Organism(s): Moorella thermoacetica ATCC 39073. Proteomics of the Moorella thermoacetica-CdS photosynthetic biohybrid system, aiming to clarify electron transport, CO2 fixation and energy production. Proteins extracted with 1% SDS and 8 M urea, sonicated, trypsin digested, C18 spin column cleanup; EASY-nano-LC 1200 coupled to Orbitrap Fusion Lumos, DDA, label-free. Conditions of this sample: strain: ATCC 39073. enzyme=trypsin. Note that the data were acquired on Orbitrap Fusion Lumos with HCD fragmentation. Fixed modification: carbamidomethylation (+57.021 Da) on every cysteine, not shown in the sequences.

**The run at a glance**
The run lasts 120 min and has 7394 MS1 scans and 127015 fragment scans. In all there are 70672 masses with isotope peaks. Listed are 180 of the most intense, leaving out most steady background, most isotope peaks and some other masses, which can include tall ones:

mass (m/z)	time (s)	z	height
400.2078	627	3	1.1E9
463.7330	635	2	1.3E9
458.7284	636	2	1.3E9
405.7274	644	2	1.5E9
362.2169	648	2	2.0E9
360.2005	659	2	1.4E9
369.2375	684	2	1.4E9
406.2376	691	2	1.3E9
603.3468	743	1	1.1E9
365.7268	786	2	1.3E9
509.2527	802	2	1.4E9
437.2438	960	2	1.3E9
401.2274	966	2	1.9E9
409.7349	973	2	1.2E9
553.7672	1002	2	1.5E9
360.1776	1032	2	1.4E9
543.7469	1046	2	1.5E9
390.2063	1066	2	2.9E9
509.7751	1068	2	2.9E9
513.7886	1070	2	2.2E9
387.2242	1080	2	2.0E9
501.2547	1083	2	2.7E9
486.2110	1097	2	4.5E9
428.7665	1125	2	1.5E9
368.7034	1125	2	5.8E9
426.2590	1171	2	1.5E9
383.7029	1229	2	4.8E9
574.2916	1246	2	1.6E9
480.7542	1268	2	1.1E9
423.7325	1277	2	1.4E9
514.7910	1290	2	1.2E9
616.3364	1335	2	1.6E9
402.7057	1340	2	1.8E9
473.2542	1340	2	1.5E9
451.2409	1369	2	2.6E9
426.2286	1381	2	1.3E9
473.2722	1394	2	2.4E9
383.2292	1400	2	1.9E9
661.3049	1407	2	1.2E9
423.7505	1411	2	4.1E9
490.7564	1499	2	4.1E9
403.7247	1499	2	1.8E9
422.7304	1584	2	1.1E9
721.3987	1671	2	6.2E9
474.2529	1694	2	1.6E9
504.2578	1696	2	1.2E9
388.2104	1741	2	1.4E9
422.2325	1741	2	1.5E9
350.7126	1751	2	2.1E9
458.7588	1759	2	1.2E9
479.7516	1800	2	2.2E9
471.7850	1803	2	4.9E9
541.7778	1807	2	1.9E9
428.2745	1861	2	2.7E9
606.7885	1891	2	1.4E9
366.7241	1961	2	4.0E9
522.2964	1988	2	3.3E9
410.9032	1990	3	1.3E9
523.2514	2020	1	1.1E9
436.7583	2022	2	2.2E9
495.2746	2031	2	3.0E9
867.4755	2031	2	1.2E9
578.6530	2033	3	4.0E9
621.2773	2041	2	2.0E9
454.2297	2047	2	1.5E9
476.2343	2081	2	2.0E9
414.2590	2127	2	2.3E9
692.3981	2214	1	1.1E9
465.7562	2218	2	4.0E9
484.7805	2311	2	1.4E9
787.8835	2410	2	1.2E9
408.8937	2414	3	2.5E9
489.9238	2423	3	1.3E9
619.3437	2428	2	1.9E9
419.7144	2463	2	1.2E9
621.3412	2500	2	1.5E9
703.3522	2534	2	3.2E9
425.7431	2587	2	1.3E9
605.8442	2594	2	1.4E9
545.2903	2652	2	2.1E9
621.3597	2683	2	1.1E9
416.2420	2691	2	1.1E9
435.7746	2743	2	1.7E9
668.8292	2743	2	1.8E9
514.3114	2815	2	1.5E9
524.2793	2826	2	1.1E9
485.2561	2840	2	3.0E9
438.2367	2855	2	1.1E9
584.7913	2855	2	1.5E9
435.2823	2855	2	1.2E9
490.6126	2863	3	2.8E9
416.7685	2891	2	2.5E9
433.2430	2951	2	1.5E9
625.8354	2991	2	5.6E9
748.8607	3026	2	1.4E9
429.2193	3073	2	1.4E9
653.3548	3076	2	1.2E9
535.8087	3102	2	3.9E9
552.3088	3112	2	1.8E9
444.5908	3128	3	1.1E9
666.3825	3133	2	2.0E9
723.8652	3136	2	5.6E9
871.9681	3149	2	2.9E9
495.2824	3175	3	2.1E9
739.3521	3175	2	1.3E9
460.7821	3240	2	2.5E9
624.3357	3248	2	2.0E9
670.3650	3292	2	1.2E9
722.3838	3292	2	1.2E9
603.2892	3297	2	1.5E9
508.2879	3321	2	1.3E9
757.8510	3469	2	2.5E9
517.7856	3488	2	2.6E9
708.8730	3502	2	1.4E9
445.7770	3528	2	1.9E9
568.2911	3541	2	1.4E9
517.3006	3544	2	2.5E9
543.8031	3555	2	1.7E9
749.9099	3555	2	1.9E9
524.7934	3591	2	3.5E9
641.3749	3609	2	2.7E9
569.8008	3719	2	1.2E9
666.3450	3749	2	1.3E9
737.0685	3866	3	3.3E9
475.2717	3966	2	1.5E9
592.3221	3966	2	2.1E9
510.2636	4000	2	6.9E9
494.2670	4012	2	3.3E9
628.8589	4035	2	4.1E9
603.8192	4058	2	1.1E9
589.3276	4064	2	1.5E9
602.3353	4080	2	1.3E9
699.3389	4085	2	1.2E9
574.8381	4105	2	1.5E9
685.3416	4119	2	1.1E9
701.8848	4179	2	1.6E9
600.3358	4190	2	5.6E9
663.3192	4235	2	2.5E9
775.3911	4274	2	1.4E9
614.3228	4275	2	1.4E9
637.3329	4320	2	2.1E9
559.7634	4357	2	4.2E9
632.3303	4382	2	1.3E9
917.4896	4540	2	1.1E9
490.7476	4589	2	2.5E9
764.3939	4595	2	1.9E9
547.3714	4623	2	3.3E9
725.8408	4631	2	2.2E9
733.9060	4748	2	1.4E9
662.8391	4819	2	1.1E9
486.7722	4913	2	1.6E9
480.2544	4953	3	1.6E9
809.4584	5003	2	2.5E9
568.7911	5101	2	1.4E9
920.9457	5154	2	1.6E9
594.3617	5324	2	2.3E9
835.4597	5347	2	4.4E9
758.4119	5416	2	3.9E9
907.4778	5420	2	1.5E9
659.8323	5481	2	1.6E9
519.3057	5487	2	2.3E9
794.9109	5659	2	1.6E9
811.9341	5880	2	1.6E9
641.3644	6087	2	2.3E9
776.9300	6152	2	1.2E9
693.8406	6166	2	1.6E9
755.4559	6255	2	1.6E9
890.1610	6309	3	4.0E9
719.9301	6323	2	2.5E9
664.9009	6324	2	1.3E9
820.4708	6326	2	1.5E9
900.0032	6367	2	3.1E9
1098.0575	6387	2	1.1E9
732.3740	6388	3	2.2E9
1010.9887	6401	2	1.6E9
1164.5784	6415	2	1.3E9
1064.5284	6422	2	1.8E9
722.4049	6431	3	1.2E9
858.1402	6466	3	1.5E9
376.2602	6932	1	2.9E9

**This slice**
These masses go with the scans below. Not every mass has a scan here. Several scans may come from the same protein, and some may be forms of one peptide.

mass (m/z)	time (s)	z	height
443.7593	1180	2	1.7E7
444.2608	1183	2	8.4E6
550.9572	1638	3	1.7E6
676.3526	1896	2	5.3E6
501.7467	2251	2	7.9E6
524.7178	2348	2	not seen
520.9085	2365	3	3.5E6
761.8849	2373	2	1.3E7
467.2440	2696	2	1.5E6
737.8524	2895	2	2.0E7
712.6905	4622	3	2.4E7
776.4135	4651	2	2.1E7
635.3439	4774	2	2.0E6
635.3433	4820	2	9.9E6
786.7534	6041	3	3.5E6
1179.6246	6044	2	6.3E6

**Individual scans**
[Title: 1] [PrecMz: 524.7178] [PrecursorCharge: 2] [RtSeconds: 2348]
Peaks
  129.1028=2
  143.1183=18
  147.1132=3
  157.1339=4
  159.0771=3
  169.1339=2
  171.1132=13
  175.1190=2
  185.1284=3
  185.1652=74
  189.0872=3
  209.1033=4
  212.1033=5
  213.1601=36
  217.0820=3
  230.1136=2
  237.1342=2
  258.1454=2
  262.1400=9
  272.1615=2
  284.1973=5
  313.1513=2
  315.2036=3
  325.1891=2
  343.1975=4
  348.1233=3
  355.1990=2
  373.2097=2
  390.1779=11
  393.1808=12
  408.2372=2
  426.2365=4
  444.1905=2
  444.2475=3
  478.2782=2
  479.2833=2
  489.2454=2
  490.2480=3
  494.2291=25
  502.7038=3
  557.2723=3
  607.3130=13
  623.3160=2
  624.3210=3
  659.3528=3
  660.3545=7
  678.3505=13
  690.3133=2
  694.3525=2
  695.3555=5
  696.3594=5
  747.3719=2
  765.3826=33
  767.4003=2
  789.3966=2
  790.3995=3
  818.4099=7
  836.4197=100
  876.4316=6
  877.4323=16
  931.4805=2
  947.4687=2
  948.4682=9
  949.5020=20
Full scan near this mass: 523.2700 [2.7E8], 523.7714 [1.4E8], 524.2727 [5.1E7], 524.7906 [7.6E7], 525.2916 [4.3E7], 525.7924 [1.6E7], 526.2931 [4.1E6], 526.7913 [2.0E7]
Annotated peaks: no ion series assigned
Peptide: unassigned
Seems to contain ions of: VLASAITMDK, 2+, precursor 524.79. Ions: y1 147.1132, b2 213.1601, y2 262.1400, b3 284.1973, y3 393.1808, y4 494.2291, y5 607.3130, y6 678.3505, y7 765.3826, y8 836.4197, y9 949.5020

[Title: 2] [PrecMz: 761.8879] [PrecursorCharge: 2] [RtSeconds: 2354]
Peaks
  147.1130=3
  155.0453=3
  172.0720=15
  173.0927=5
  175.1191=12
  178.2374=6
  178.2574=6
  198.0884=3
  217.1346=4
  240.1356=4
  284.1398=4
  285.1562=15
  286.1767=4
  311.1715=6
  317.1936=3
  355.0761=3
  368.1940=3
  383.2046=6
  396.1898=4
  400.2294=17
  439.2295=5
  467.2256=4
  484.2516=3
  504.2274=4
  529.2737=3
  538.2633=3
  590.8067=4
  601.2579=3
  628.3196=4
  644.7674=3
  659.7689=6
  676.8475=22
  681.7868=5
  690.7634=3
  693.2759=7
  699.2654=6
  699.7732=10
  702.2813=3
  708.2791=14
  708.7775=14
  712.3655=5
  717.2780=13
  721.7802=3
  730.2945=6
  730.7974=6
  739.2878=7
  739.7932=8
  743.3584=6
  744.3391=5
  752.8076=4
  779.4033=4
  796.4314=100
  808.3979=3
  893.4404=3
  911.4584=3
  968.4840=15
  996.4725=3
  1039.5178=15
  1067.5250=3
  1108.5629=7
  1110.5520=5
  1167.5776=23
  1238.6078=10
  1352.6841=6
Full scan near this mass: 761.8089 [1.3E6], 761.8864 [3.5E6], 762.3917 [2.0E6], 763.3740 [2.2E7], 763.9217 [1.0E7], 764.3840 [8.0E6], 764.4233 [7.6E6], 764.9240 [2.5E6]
Annotated peaks:
175.1191 → y1 +R
400.2294 → y3 +PQ
529.2737 → y4 +E
796.4314 → y7 +PGL
911.4584 → y8 +D
968.4840 → y9 +G
1039.5178 → y10 +A
1110.5520 → y11 +A
1167.5776 → y12 +G
1238.6078 → y13 +A
172.0720 → b2 +GN
285.1562 → b3 +L
484.2516 → b6 +AGA
383.2046 → y3-17
779.4033 → y7-17
893.4404 → y8-18
155.0453 → b2-17
396.1898 → b5-17
467.2256 → b6-17
538.2633 → b7-17
Peptide: GNLAGAAGDPGLEPQR - confident, 99%

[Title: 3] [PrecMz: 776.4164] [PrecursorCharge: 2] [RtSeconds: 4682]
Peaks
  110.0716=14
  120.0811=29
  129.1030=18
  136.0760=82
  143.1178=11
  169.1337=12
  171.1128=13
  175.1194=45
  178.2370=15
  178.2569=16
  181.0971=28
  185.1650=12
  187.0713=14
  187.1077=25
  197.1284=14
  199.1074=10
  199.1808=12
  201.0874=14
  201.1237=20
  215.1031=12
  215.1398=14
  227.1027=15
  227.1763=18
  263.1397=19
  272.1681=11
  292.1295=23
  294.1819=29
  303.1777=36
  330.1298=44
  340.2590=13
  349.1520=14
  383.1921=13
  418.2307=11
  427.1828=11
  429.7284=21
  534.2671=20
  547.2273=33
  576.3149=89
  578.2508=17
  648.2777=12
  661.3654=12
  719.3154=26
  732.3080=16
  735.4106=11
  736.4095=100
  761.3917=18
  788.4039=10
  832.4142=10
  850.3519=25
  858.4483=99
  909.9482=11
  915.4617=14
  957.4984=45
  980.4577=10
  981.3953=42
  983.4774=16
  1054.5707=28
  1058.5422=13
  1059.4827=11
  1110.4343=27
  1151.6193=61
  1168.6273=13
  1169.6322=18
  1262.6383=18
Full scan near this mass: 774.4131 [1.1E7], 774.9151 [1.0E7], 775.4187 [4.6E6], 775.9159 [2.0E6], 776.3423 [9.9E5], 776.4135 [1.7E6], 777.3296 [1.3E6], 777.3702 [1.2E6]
Annotated peaks:
175.1194 → y1 +R
534.2671 → y4 +PFD
761.3917 → y7 +GAV
858.4483 → y8 +P
429.7284 → y8^2
1054.5707 → y10 +PV
1151.6193 → y11 +P
576.3149 → y11^2
187.0713 → b2 +EG
383.1921 → b4-18
294.1819 → PPV internal
120.0811 → imm(F)
Peptide: EGLTPPVPGAVPFDR - confident, 99%

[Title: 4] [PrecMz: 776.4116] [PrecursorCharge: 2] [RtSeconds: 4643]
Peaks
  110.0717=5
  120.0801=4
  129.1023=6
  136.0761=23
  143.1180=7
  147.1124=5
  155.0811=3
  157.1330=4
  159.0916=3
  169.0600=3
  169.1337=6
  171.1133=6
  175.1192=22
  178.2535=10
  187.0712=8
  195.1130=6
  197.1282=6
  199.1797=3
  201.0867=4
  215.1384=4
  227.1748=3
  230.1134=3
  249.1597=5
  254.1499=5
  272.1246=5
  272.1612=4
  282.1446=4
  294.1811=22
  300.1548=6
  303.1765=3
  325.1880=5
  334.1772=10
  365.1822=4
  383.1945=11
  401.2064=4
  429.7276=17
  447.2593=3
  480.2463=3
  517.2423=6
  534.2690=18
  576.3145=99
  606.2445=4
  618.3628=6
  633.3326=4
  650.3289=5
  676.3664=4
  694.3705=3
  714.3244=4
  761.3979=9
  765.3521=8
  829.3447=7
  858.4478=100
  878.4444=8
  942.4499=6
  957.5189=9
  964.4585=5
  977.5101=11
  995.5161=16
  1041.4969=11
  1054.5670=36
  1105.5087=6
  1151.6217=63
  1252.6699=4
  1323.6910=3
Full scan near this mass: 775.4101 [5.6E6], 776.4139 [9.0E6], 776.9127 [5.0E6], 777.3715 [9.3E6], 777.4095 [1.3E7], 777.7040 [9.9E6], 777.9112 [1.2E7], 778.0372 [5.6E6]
Same precursor as scan 3. Shared peaks include that scan's y1, y4, y7, y8, y8^2, y10, y11 and y11^2.
Annotated peaks:
175.1192 → y1 +R
534.2690 → y4 +PFD
633.3326 → y5 +V
761.3979 → y7 +GA
858.4478 → y8 +P
429.7276 → y8^2
957.5189 → y9 +V
1054.5670 → y10 +P
1151.6217 → y11 +P
576.3145 → y11^2
1252.6699 → y12 +T
187.0712 → b2 +EG
300.1548 → b3 +L
401.2064 → b4 +T
694.3705 → b7 +PPV
517.2423 → y4-17
169.0600 → b2-18
282.1446 → b3-18
383.1945 → b4-18
480.2463 → b5-18
676.3664 → b7-18
272.1612 → a3
143.1180 → GL-28 internal
155.0811 → PG internal
169.1337 → PV-28 internal
171.1133 → GL internal
195.1130 → PP internal
197.1282 → PV internal
215.1384 → LT internal
254.1499 → VPG internal
294.1811 → PPV internal
325.1880 → VPGA internal
120.0801 → imm(F)
Peptide: EGLTPPVPGAVPFDR - confident, 99%

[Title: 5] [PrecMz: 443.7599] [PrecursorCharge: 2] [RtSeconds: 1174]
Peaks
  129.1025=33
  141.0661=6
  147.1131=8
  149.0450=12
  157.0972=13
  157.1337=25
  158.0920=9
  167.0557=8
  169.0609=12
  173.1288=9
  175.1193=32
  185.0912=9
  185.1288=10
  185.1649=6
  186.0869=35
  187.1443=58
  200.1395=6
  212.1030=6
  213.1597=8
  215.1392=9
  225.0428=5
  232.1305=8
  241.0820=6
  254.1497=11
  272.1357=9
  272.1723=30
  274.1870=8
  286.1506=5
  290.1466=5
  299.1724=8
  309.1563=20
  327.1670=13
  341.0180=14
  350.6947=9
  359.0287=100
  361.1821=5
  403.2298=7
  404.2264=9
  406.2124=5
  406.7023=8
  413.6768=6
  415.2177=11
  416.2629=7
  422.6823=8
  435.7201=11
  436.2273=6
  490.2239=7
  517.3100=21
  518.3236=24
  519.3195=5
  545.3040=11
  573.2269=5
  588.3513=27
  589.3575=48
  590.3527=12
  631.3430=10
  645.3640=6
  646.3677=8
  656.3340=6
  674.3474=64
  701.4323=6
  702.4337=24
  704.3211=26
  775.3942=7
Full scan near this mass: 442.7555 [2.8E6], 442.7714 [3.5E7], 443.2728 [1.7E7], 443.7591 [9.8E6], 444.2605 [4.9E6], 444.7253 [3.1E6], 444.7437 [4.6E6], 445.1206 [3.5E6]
Annotated peaks:
175.1193 → y1 +R
404.2264 → y3 +QT
517.3100 → y4 +I
588.3513 → y5 +A
701.4323 → y6 +I
186.0869 → b2 +AN
299.1724 → b3 +I
169.0609 → b2-17
158.0920 → a2
Peptide: ANIAIQTR - confident, 98%

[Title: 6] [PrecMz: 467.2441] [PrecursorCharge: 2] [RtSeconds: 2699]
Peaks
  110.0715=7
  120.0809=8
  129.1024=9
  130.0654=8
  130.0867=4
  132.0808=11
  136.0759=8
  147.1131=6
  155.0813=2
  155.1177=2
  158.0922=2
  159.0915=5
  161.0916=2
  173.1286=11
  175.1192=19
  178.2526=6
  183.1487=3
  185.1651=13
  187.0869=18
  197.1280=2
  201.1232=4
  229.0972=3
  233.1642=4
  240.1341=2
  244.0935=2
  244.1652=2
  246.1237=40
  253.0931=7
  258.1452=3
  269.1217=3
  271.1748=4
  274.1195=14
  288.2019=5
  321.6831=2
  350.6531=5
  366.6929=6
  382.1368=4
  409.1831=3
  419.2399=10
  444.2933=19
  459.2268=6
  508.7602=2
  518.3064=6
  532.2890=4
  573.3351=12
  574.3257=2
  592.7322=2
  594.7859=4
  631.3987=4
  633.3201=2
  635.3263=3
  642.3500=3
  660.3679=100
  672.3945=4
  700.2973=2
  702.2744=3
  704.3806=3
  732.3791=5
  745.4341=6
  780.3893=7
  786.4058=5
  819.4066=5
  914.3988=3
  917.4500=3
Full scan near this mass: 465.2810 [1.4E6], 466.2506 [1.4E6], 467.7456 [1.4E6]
Annotated peaks:
175.1192 → y1 +R
288.2019 → y2 +L
444.2933 → y4 +GV
573.3351 → y5 +E
660.3679 → y6 +S
274.1195 → b2 +SW
158.0922 → y1-17
271.1748 → y2-17
321.6831 → y6-18^2
246.1237 → a2
159.0915 → imm(W)
Peptide: SWSEGVLR - confident, 99%

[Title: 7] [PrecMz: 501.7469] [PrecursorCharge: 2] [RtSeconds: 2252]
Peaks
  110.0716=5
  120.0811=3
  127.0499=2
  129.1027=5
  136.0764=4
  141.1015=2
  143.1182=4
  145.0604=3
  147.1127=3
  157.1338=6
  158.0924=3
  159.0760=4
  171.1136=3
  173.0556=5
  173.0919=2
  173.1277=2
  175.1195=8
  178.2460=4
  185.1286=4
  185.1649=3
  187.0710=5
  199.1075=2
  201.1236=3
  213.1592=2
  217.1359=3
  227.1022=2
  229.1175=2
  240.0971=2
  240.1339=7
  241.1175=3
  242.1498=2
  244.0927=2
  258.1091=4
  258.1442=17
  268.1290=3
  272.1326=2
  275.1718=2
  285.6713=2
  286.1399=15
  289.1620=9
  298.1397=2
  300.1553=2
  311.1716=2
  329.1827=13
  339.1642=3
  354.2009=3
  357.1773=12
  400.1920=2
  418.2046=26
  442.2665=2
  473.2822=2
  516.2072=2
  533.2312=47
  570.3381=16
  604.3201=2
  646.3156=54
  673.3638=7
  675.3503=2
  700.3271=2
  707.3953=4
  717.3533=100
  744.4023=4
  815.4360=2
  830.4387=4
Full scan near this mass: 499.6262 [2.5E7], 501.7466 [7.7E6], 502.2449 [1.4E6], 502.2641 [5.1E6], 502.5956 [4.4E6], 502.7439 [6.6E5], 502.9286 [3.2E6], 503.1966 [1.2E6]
Annotated peaks:
175.1195 → y1 +R
289.1620 → y3 +GG
418.2046 → y4 +E
533.2312 → y5 +D
646.3156 → y6 +I
717.3533 → y7 +A
830.4387 → y8 +I
173.0556 → b2 +N[Deamidated]G
286.1399 → b3 +I
357.1773 → b4 +A
158.0924 → y1-17
272.1326 → y3-17
400.1920 → y4-18
516.2072 → y5-17
700.3271 → y7-17
268.1290 → b3-18
339.1642 → b4-18
145.0604 → a2
258.1442 → a3
329.1827 → a4
143.1182 → GI-28 internal
157.1338 → IA-28 internal
159.0760 → EG-28 internal
171.1136 → GI internal
185.1286 → IA internal
187.0710 → EG internal
201.1236 → ID-28 internal
229.1175 → ID internal
242.1498 → GIA internal
244.0927 → EGG internal
300.1553 → AID internal
Peptide: N[Deamidated]GIAIDEGGR - confident, 98%

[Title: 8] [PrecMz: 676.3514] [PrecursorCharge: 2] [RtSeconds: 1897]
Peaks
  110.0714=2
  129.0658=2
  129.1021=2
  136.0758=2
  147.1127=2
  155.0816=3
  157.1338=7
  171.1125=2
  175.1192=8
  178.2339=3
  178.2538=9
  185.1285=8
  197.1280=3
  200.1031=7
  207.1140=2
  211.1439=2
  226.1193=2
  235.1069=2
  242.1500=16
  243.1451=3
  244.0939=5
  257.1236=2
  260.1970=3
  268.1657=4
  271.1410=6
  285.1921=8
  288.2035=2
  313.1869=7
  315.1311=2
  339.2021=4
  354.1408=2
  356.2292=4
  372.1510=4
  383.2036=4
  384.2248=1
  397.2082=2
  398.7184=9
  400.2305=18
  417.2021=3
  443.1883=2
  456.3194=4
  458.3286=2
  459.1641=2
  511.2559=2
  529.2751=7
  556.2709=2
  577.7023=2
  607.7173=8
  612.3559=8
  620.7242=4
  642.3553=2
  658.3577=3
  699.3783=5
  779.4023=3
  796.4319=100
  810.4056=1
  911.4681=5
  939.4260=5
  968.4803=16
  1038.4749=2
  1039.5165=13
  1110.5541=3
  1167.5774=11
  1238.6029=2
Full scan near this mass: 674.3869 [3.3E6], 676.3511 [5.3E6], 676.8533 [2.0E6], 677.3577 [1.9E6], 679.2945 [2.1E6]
Against scan 2, the neutral mass is about 171.07 Da lighter. The peaks in common include scan 2's y3, y4, y7, y9, y10, y11, y12 and y13. Moved by the same mass: that scan's b6 to 313.1869 (b4 here).
Annotated peaks:
175.1192 → y1 +R
400.2305 → y3 +PQ
529.2751 → y4 +E
642.3553 → y5 +L
699.3783 → y6 +G
796.4319 → y7 +P
398.7184 → y7^2
968.4803 → y9 +GD
1039.5165 → y10 +A
1110.5541 → y11 +A
1167.5774 → y12 +G
1238.6029 → y13 +A
185.1285 → b2 +LA
242.1500 → b3 +G
313.1869 → b4 +A
384.2248 → b5 +A
556.2709 → b7 +GD
383.2036 → y3-17
779.4023 → y7-17
157.1338 → a2
285.1921 → a4
356.2292 → a5
129.0658 → AG internal
155.0816 → PG internal
171.1125 → GL internal
200.1031 → AGA internal
226.1193 → PQ internal
244.0939 → AGD internal
257.1236 → GAAG internal
268.1657 → PGL internal
271.1410 → AGAA internal
315.1311 → AAGD internal
397.2082 → PGLE internal
Peptide: LAGAAGDPGLEPQR - confident, 99%

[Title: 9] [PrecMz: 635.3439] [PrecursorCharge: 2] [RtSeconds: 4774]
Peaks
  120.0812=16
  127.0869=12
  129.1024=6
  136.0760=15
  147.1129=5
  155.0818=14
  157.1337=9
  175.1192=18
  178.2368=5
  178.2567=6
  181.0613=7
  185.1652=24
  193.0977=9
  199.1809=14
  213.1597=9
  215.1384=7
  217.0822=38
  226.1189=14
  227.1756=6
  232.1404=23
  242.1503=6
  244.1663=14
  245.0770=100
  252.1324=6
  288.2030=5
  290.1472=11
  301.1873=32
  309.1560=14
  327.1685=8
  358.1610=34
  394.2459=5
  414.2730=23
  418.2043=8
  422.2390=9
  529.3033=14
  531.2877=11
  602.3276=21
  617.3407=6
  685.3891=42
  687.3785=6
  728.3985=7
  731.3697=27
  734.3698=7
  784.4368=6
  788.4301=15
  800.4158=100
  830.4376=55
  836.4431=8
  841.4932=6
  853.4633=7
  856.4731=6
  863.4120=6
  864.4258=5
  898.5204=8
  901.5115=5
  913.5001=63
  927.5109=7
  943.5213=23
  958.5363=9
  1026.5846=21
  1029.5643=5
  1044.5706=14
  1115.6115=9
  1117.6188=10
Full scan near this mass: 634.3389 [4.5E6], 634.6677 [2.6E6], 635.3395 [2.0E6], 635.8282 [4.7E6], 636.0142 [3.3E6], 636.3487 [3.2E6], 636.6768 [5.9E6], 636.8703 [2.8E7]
Annotated peaks:
175.1192 → y1 +R
232.1404 → y2 +G
418.2043 → y4 +AD
531.2877 → y5 +I
602.3276 → y6 +A
731.3697 → y7 +E
830.4376 → y8 +V
943.5213 → y9 +I
1044.5706 → y10 +T
1115.6115 → y11 +A
155.0818 → b2 +GP
226.1189 → b3 +A
327.1685 → b4 +T
309.1560 → b4-18
422.2390 → b5-18
127.0869 → a2
Peptide: GPATIVEAIADGR - confident, 99%
Probable second peptide in the scan: DELLDGVDLGPK, 2+, precursor 635.83. Ions: y1 147.1129, y2 244.1663, b2 245.0770, y3 301.1873, b3 358.1610, y4 414.2730, y7 685.3891, y8 800.4158, y9 913.5001, y10 1026.5846

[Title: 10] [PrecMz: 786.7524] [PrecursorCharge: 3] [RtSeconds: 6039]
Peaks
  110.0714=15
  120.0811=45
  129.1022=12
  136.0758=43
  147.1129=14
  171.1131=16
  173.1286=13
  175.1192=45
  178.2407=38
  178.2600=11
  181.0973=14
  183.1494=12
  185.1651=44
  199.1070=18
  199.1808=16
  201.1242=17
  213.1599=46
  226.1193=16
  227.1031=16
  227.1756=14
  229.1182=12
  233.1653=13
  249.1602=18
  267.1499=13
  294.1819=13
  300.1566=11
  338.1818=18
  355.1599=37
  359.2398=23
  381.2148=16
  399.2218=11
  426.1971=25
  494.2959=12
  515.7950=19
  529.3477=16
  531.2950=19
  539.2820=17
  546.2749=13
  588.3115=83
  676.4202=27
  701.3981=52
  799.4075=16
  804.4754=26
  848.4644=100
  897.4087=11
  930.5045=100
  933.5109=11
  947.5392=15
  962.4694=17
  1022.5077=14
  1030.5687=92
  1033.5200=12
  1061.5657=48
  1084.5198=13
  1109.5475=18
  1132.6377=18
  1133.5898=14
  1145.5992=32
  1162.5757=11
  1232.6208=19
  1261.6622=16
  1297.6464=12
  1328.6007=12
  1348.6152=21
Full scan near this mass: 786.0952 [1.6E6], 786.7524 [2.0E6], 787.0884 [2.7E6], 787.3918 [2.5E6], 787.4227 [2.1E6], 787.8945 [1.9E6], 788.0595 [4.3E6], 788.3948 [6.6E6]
Annotated peaks:
175.1192 → y1 +R
359.2398 → y3 +AL
531.2950 → y5 +GD
588.3115 → y6 +G
701.3981 → y7 +I
848.4644 → y8 +F
947.5392 → y9 +V
1061.5657 → y10 +N
213.1599 → b2 +IV
1297.6464 → b13
930.5045 → y9-17
1022.5077 → b10-18
1109.5475 → b11-18
185.1651 → a2
171.1131 → VA internal
300.1566 → DAL internal
120.0811 → imm(F)
Peptide: IVVDPATNETSVANVFIGGDALR - probable, 90%

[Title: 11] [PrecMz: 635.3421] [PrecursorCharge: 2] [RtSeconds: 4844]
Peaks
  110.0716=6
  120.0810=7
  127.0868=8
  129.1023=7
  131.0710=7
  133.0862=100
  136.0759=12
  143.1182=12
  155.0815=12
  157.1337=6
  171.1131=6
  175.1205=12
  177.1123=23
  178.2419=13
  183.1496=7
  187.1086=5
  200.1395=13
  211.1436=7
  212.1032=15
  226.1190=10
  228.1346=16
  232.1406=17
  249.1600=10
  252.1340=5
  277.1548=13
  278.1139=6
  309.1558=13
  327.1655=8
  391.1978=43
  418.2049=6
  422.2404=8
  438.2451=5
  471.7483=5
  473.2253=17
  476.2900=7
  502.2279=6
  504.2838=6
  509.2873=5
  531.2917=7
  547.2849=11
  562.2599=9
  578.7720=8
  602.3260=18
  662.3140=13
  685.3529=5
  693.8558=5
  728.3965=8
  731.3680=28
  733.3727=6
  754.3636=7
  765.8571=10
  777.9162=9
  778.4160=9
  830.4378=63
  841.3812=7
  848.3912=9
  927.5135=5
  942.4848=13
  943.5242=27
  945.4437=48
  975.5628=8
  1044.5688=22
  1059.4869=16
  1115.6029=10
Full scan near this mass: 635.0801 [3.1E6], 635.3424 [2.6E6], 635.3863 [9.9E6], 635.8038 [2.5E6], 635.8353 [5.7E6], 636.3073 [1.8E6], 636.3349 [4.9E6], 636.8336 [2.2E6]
The same precursor as scan 9. Shared peaks include scan 9's y4, y5, y6, y7, y8, y9, y10 and y11.
Annotated peaks:
175.1205 → y1 +R
232.1406 → y2 +G
418.2049 → y4 +AD
531.2917 → y5 +I
602.3260 → y6 +A
731.3680 → y7 +E
830.4378 → y8 +V
943.5242 → y9 +I
1044.5688 → y10 +T
1115.6029 → y11 +A
155.0815 → b2 +GP
226.1190 → b3 +A
327.1655 → b4 +T
309.1558 → b4-18
422.2404 → b5-18
127.0868 → a2
Peptide: GPATIVEAIADGR - confident, 99%

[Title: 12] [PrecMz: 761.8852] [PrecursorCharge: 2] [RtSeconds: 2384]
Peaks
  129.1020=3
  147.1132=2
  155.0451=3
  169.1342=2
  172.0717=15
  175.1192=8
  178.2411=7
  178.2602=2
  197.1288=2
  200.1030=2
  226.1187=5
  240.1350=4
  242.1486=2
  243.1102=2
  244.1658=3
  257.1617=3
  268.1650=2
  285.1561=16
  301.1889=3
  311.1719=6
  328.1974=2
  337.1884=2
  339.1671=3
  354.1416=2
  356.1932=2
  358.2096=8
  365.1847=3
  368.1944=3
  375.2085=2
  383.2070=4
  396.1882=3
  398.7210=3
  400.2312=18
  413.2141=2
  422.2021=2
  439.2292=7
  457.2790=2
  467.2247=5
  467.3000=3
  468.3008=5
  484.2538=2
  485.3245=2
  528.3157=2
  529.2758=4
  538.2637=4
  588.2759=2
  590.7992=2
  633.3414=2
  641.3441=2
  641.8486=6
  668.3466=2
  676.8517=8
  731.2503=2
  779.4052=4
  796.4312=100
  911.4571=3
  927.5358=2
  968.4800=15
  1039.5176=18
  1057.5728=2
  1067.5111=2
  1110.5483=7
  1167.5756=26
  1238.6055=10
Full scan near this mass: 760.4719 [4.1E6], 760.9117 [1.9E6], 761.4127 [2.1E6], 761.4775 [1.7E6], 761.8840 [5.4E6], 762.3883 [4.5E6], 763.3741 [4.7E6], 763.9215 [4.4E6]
The same precursor as scan 2. The peaks in common include scan 2's y4, y7, y8, y9, y10, y11, y12 and y13.
Annotated peaks:
175.1192 → y1 +R
400.2312 → y3 +PQ
529.2758 → y4 +E
796.4312 → y7 +PGL
911.4571 → y8 +D
968.4800 → y9 +G
1039.5176 → y10 +A
1110.5483 → y11 +A
1167.5756 → y12 +G
1238.6055 → y13 +A
172.0717 → b2 +GN
285.1561 → b3 +L
356.1932 → b4 +A
413.2141 → b5 +G
484.2538 → b6 +A
383.2070 → y3-17
779.4052 → y7-17
155.0451 → b2-17
339.1671 → b4-17
396.1882 → b5-17
467.2247 → b6-17
538.2637 → b7-17
257.1617 → a3
328.1974 → a4
200.1030 → AGA internal
226.1187 → PQ internal
242.1486 → LAG internal
268.1650 → PGL internal
Peptide: GNLAGAAGDPGLEPQR - confident, 99%

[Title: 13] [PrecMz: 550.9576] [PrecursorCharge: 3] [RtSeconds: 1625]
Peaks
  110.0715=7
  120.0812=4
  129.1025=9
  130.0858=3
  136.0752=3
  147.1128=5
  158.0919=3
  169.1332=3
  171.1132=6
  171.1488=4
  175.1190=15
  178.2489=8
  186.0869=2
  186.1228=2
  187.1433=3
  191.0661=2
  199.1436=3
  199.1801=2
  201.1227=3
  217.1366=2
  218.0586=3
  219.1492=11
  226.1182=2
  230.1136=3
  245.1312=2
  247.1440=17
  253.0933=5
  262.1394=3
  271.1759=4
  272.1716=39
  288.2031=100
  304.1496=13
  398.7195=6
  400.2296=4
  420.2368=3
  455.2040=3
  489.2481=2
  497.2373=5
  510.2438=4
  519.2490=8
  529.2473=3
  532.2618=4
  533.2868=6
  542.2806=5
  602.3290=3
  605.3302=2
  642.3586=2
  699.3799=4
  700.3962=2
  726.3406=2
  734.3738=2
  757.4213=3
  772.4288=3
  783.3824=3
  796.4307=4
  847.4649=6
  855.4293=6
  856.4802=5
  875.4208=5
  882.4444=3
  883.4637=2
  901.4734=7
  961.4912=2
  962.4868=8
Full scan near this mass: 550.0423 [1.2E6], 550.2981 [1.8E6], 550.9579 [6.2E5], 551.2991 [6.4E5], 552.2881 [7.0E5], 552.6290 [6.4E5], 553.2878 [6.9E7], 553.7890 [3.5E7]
Compared with scan 2, this peptide measures about 128.09 Da heavier. Shared peaks include that scan's y1, y3 and y7.
Annotated peaks:
175.1190 → y1 +R
400.2296 → y3 +PQ
642.3586 → y5 +LE
699.3799 → y6 +G
796.4307 → y7 +P
398.7195 → y7^2
489.2481 → y15^3
186.1228 → b2 +KG
855.4293 → b10
158.0919 → y1-17
272.1716 → a3
Peptide: KGNLAGAAGDPGLEPQR - probable, 90%

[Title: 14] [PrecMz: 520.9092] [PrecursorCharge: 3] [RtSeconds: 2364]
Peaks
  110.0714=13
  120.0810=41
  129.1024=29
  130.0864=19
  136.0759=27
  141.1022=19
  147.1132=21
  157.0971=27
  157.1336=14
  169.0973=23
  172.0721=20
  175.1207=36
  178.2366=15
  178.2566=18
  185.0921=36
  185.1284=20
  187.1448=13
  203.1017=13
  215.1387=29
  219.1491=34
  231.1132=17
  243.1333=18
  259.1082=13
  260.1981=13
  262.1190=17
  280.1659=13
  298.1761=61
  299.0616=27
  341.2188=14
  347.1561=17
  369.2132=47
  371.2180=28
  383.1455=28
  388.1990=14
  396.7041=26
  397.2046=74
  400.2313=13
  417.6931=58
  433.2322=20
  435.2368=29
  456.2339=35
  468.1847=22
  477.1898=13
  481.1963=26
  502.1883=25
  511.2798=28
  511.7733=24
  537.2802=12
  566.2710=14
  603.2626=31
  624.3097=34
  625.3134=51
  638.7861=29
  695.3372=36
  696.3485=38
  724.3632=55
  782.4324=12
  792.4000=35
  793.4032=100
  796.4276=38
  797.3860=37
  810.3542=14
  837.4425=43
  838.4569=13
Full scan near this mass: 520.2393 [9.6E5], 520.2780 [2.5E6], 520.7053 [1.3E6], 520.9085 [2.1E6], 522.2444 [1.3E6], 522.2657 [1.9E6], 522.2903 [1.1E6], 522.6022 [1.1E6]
Annotated peaks:
175.1207 → y1 +R
400.2313 → y3 +PQ
796.4276 → y7
603.2626 → y12^2
638.7861 → y13^2 +A
695.3372 → y14^2 +L
172.0721 → b2 +GN
537.2802 → b7-18
Peptide: GNLAGAAGDPGLEPQR + a calcium ion in place of two protons (+37.947 Da) (site open) - possible, 40%

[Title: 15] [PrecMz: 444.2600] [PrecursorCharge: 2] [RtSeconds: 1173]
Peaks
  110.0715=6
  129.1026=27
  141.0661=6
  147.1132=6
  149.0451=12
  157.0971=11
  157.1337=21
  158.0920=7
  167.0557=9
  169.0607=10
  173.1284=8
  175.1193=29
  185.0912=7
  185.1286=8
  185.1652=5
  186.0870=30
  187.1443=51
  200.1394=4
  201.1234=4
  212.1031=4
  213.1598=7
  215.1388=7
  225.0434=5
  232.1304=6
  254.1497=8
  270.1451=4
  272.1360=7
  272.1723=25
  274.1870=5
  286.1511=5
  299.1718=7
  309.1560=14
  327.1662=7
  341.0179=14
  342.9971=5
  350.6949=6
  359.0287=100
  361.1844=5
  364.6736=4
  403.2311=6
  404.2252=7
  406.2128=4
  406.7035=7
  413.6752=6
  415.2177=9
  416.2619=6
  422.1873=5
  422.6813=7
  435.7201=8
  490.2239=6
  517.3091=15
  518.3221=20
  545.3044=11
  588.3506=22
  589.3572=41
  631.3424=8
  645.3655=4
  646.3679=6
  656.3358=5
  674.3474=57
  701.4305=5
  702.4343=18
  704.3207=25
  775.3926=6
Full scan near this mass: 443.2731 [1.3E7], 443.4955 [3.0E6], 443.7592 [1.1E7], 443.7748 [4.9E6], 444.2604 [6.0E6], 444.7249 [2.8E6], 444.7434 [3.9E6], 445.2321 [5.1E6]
Annotated peaks:
175.1193 → y1 +R
404.2252 → y3 +QT
517.3091 → y4 +I
588.3506 → y5 +A
701.4305 → y6 +I
186.0870 → b2 +AN
299.1718 → b3 +I
169.0607 → b2-17
158.0920 → a2
589.3572 → y5+i
702.4343 → y6+i
Peptide: ANIAIQTR at M+1 - confident, 99%

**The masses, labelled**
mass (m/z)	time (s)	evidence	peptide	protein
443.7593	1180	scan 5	ANIAIQTR	FAD dependent oxidoreductase (Q2RH42)
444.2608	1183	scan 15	ANIAIQTR at M+1	FAD dependent oxidoreductase (Q2RH42)
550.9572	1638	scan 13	KGNLAGAAGDPGLEPQR	FAD dependent oxidoreductase (Q2RH42)
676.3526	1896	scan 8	LAGAAGDPGLEPQR	FAD dependent oxidoreductase (Q2RH42)
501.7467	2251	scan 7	N[Deamidated]GIAIDEGGR	FAD dependent oxidoreductase (Q2RH42)
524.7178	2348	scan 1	unlabelled	-
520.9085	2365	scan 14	GNLAGAAGDPGLEPQR plus a calcium ion in place of two protons (+37.947 Da), site not determined (only a guess)	FAD dependent oxidoreductase (Q2RH42), if the peptide is right
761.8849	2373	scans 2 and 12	GNLAGAAGDPGLEPQR	FAD dependent oxidoreductase (Q2RH42)
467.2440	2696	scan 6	SWSEGVLR	FAD dependent oxidoreductase (Q2RH42)
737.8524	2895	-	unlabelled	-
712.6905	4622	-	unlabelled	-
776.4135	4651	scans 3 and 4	EGLTPPVPGAVPFDR	FAD dependent oxidoreductase (Q2RH42)
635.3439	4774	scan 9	GPATIVEAIADGR	FAD dependent oxidoreductase (Q2RH42)
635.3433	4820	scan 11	GPATIVEAIADGR	FAD dependent oxidoreductase (Q2RH42)
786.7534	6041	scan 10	IVVDPATNETSVANVFIGGDALR	FAD dependent oxidoreductase (Q2RH42)
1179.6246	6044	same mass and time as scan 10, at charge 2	IVVDPATNETSVANVFIGGDALR	FAD dependent oxidoreductase (Q2RH42)

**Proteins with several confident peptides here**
- Scans 2, 3, 4, 5, 6, 7, 8, 9, 10, 11, 12, 13 and 15: 9 peptides of FAD dependent oxidoreductase (Moth_1949, Q2RH42). These scans cover residues 731-738, 786-831, 841-855, 866-882 and 901-908 of its 1016 residues. Scan 14 may belong here too.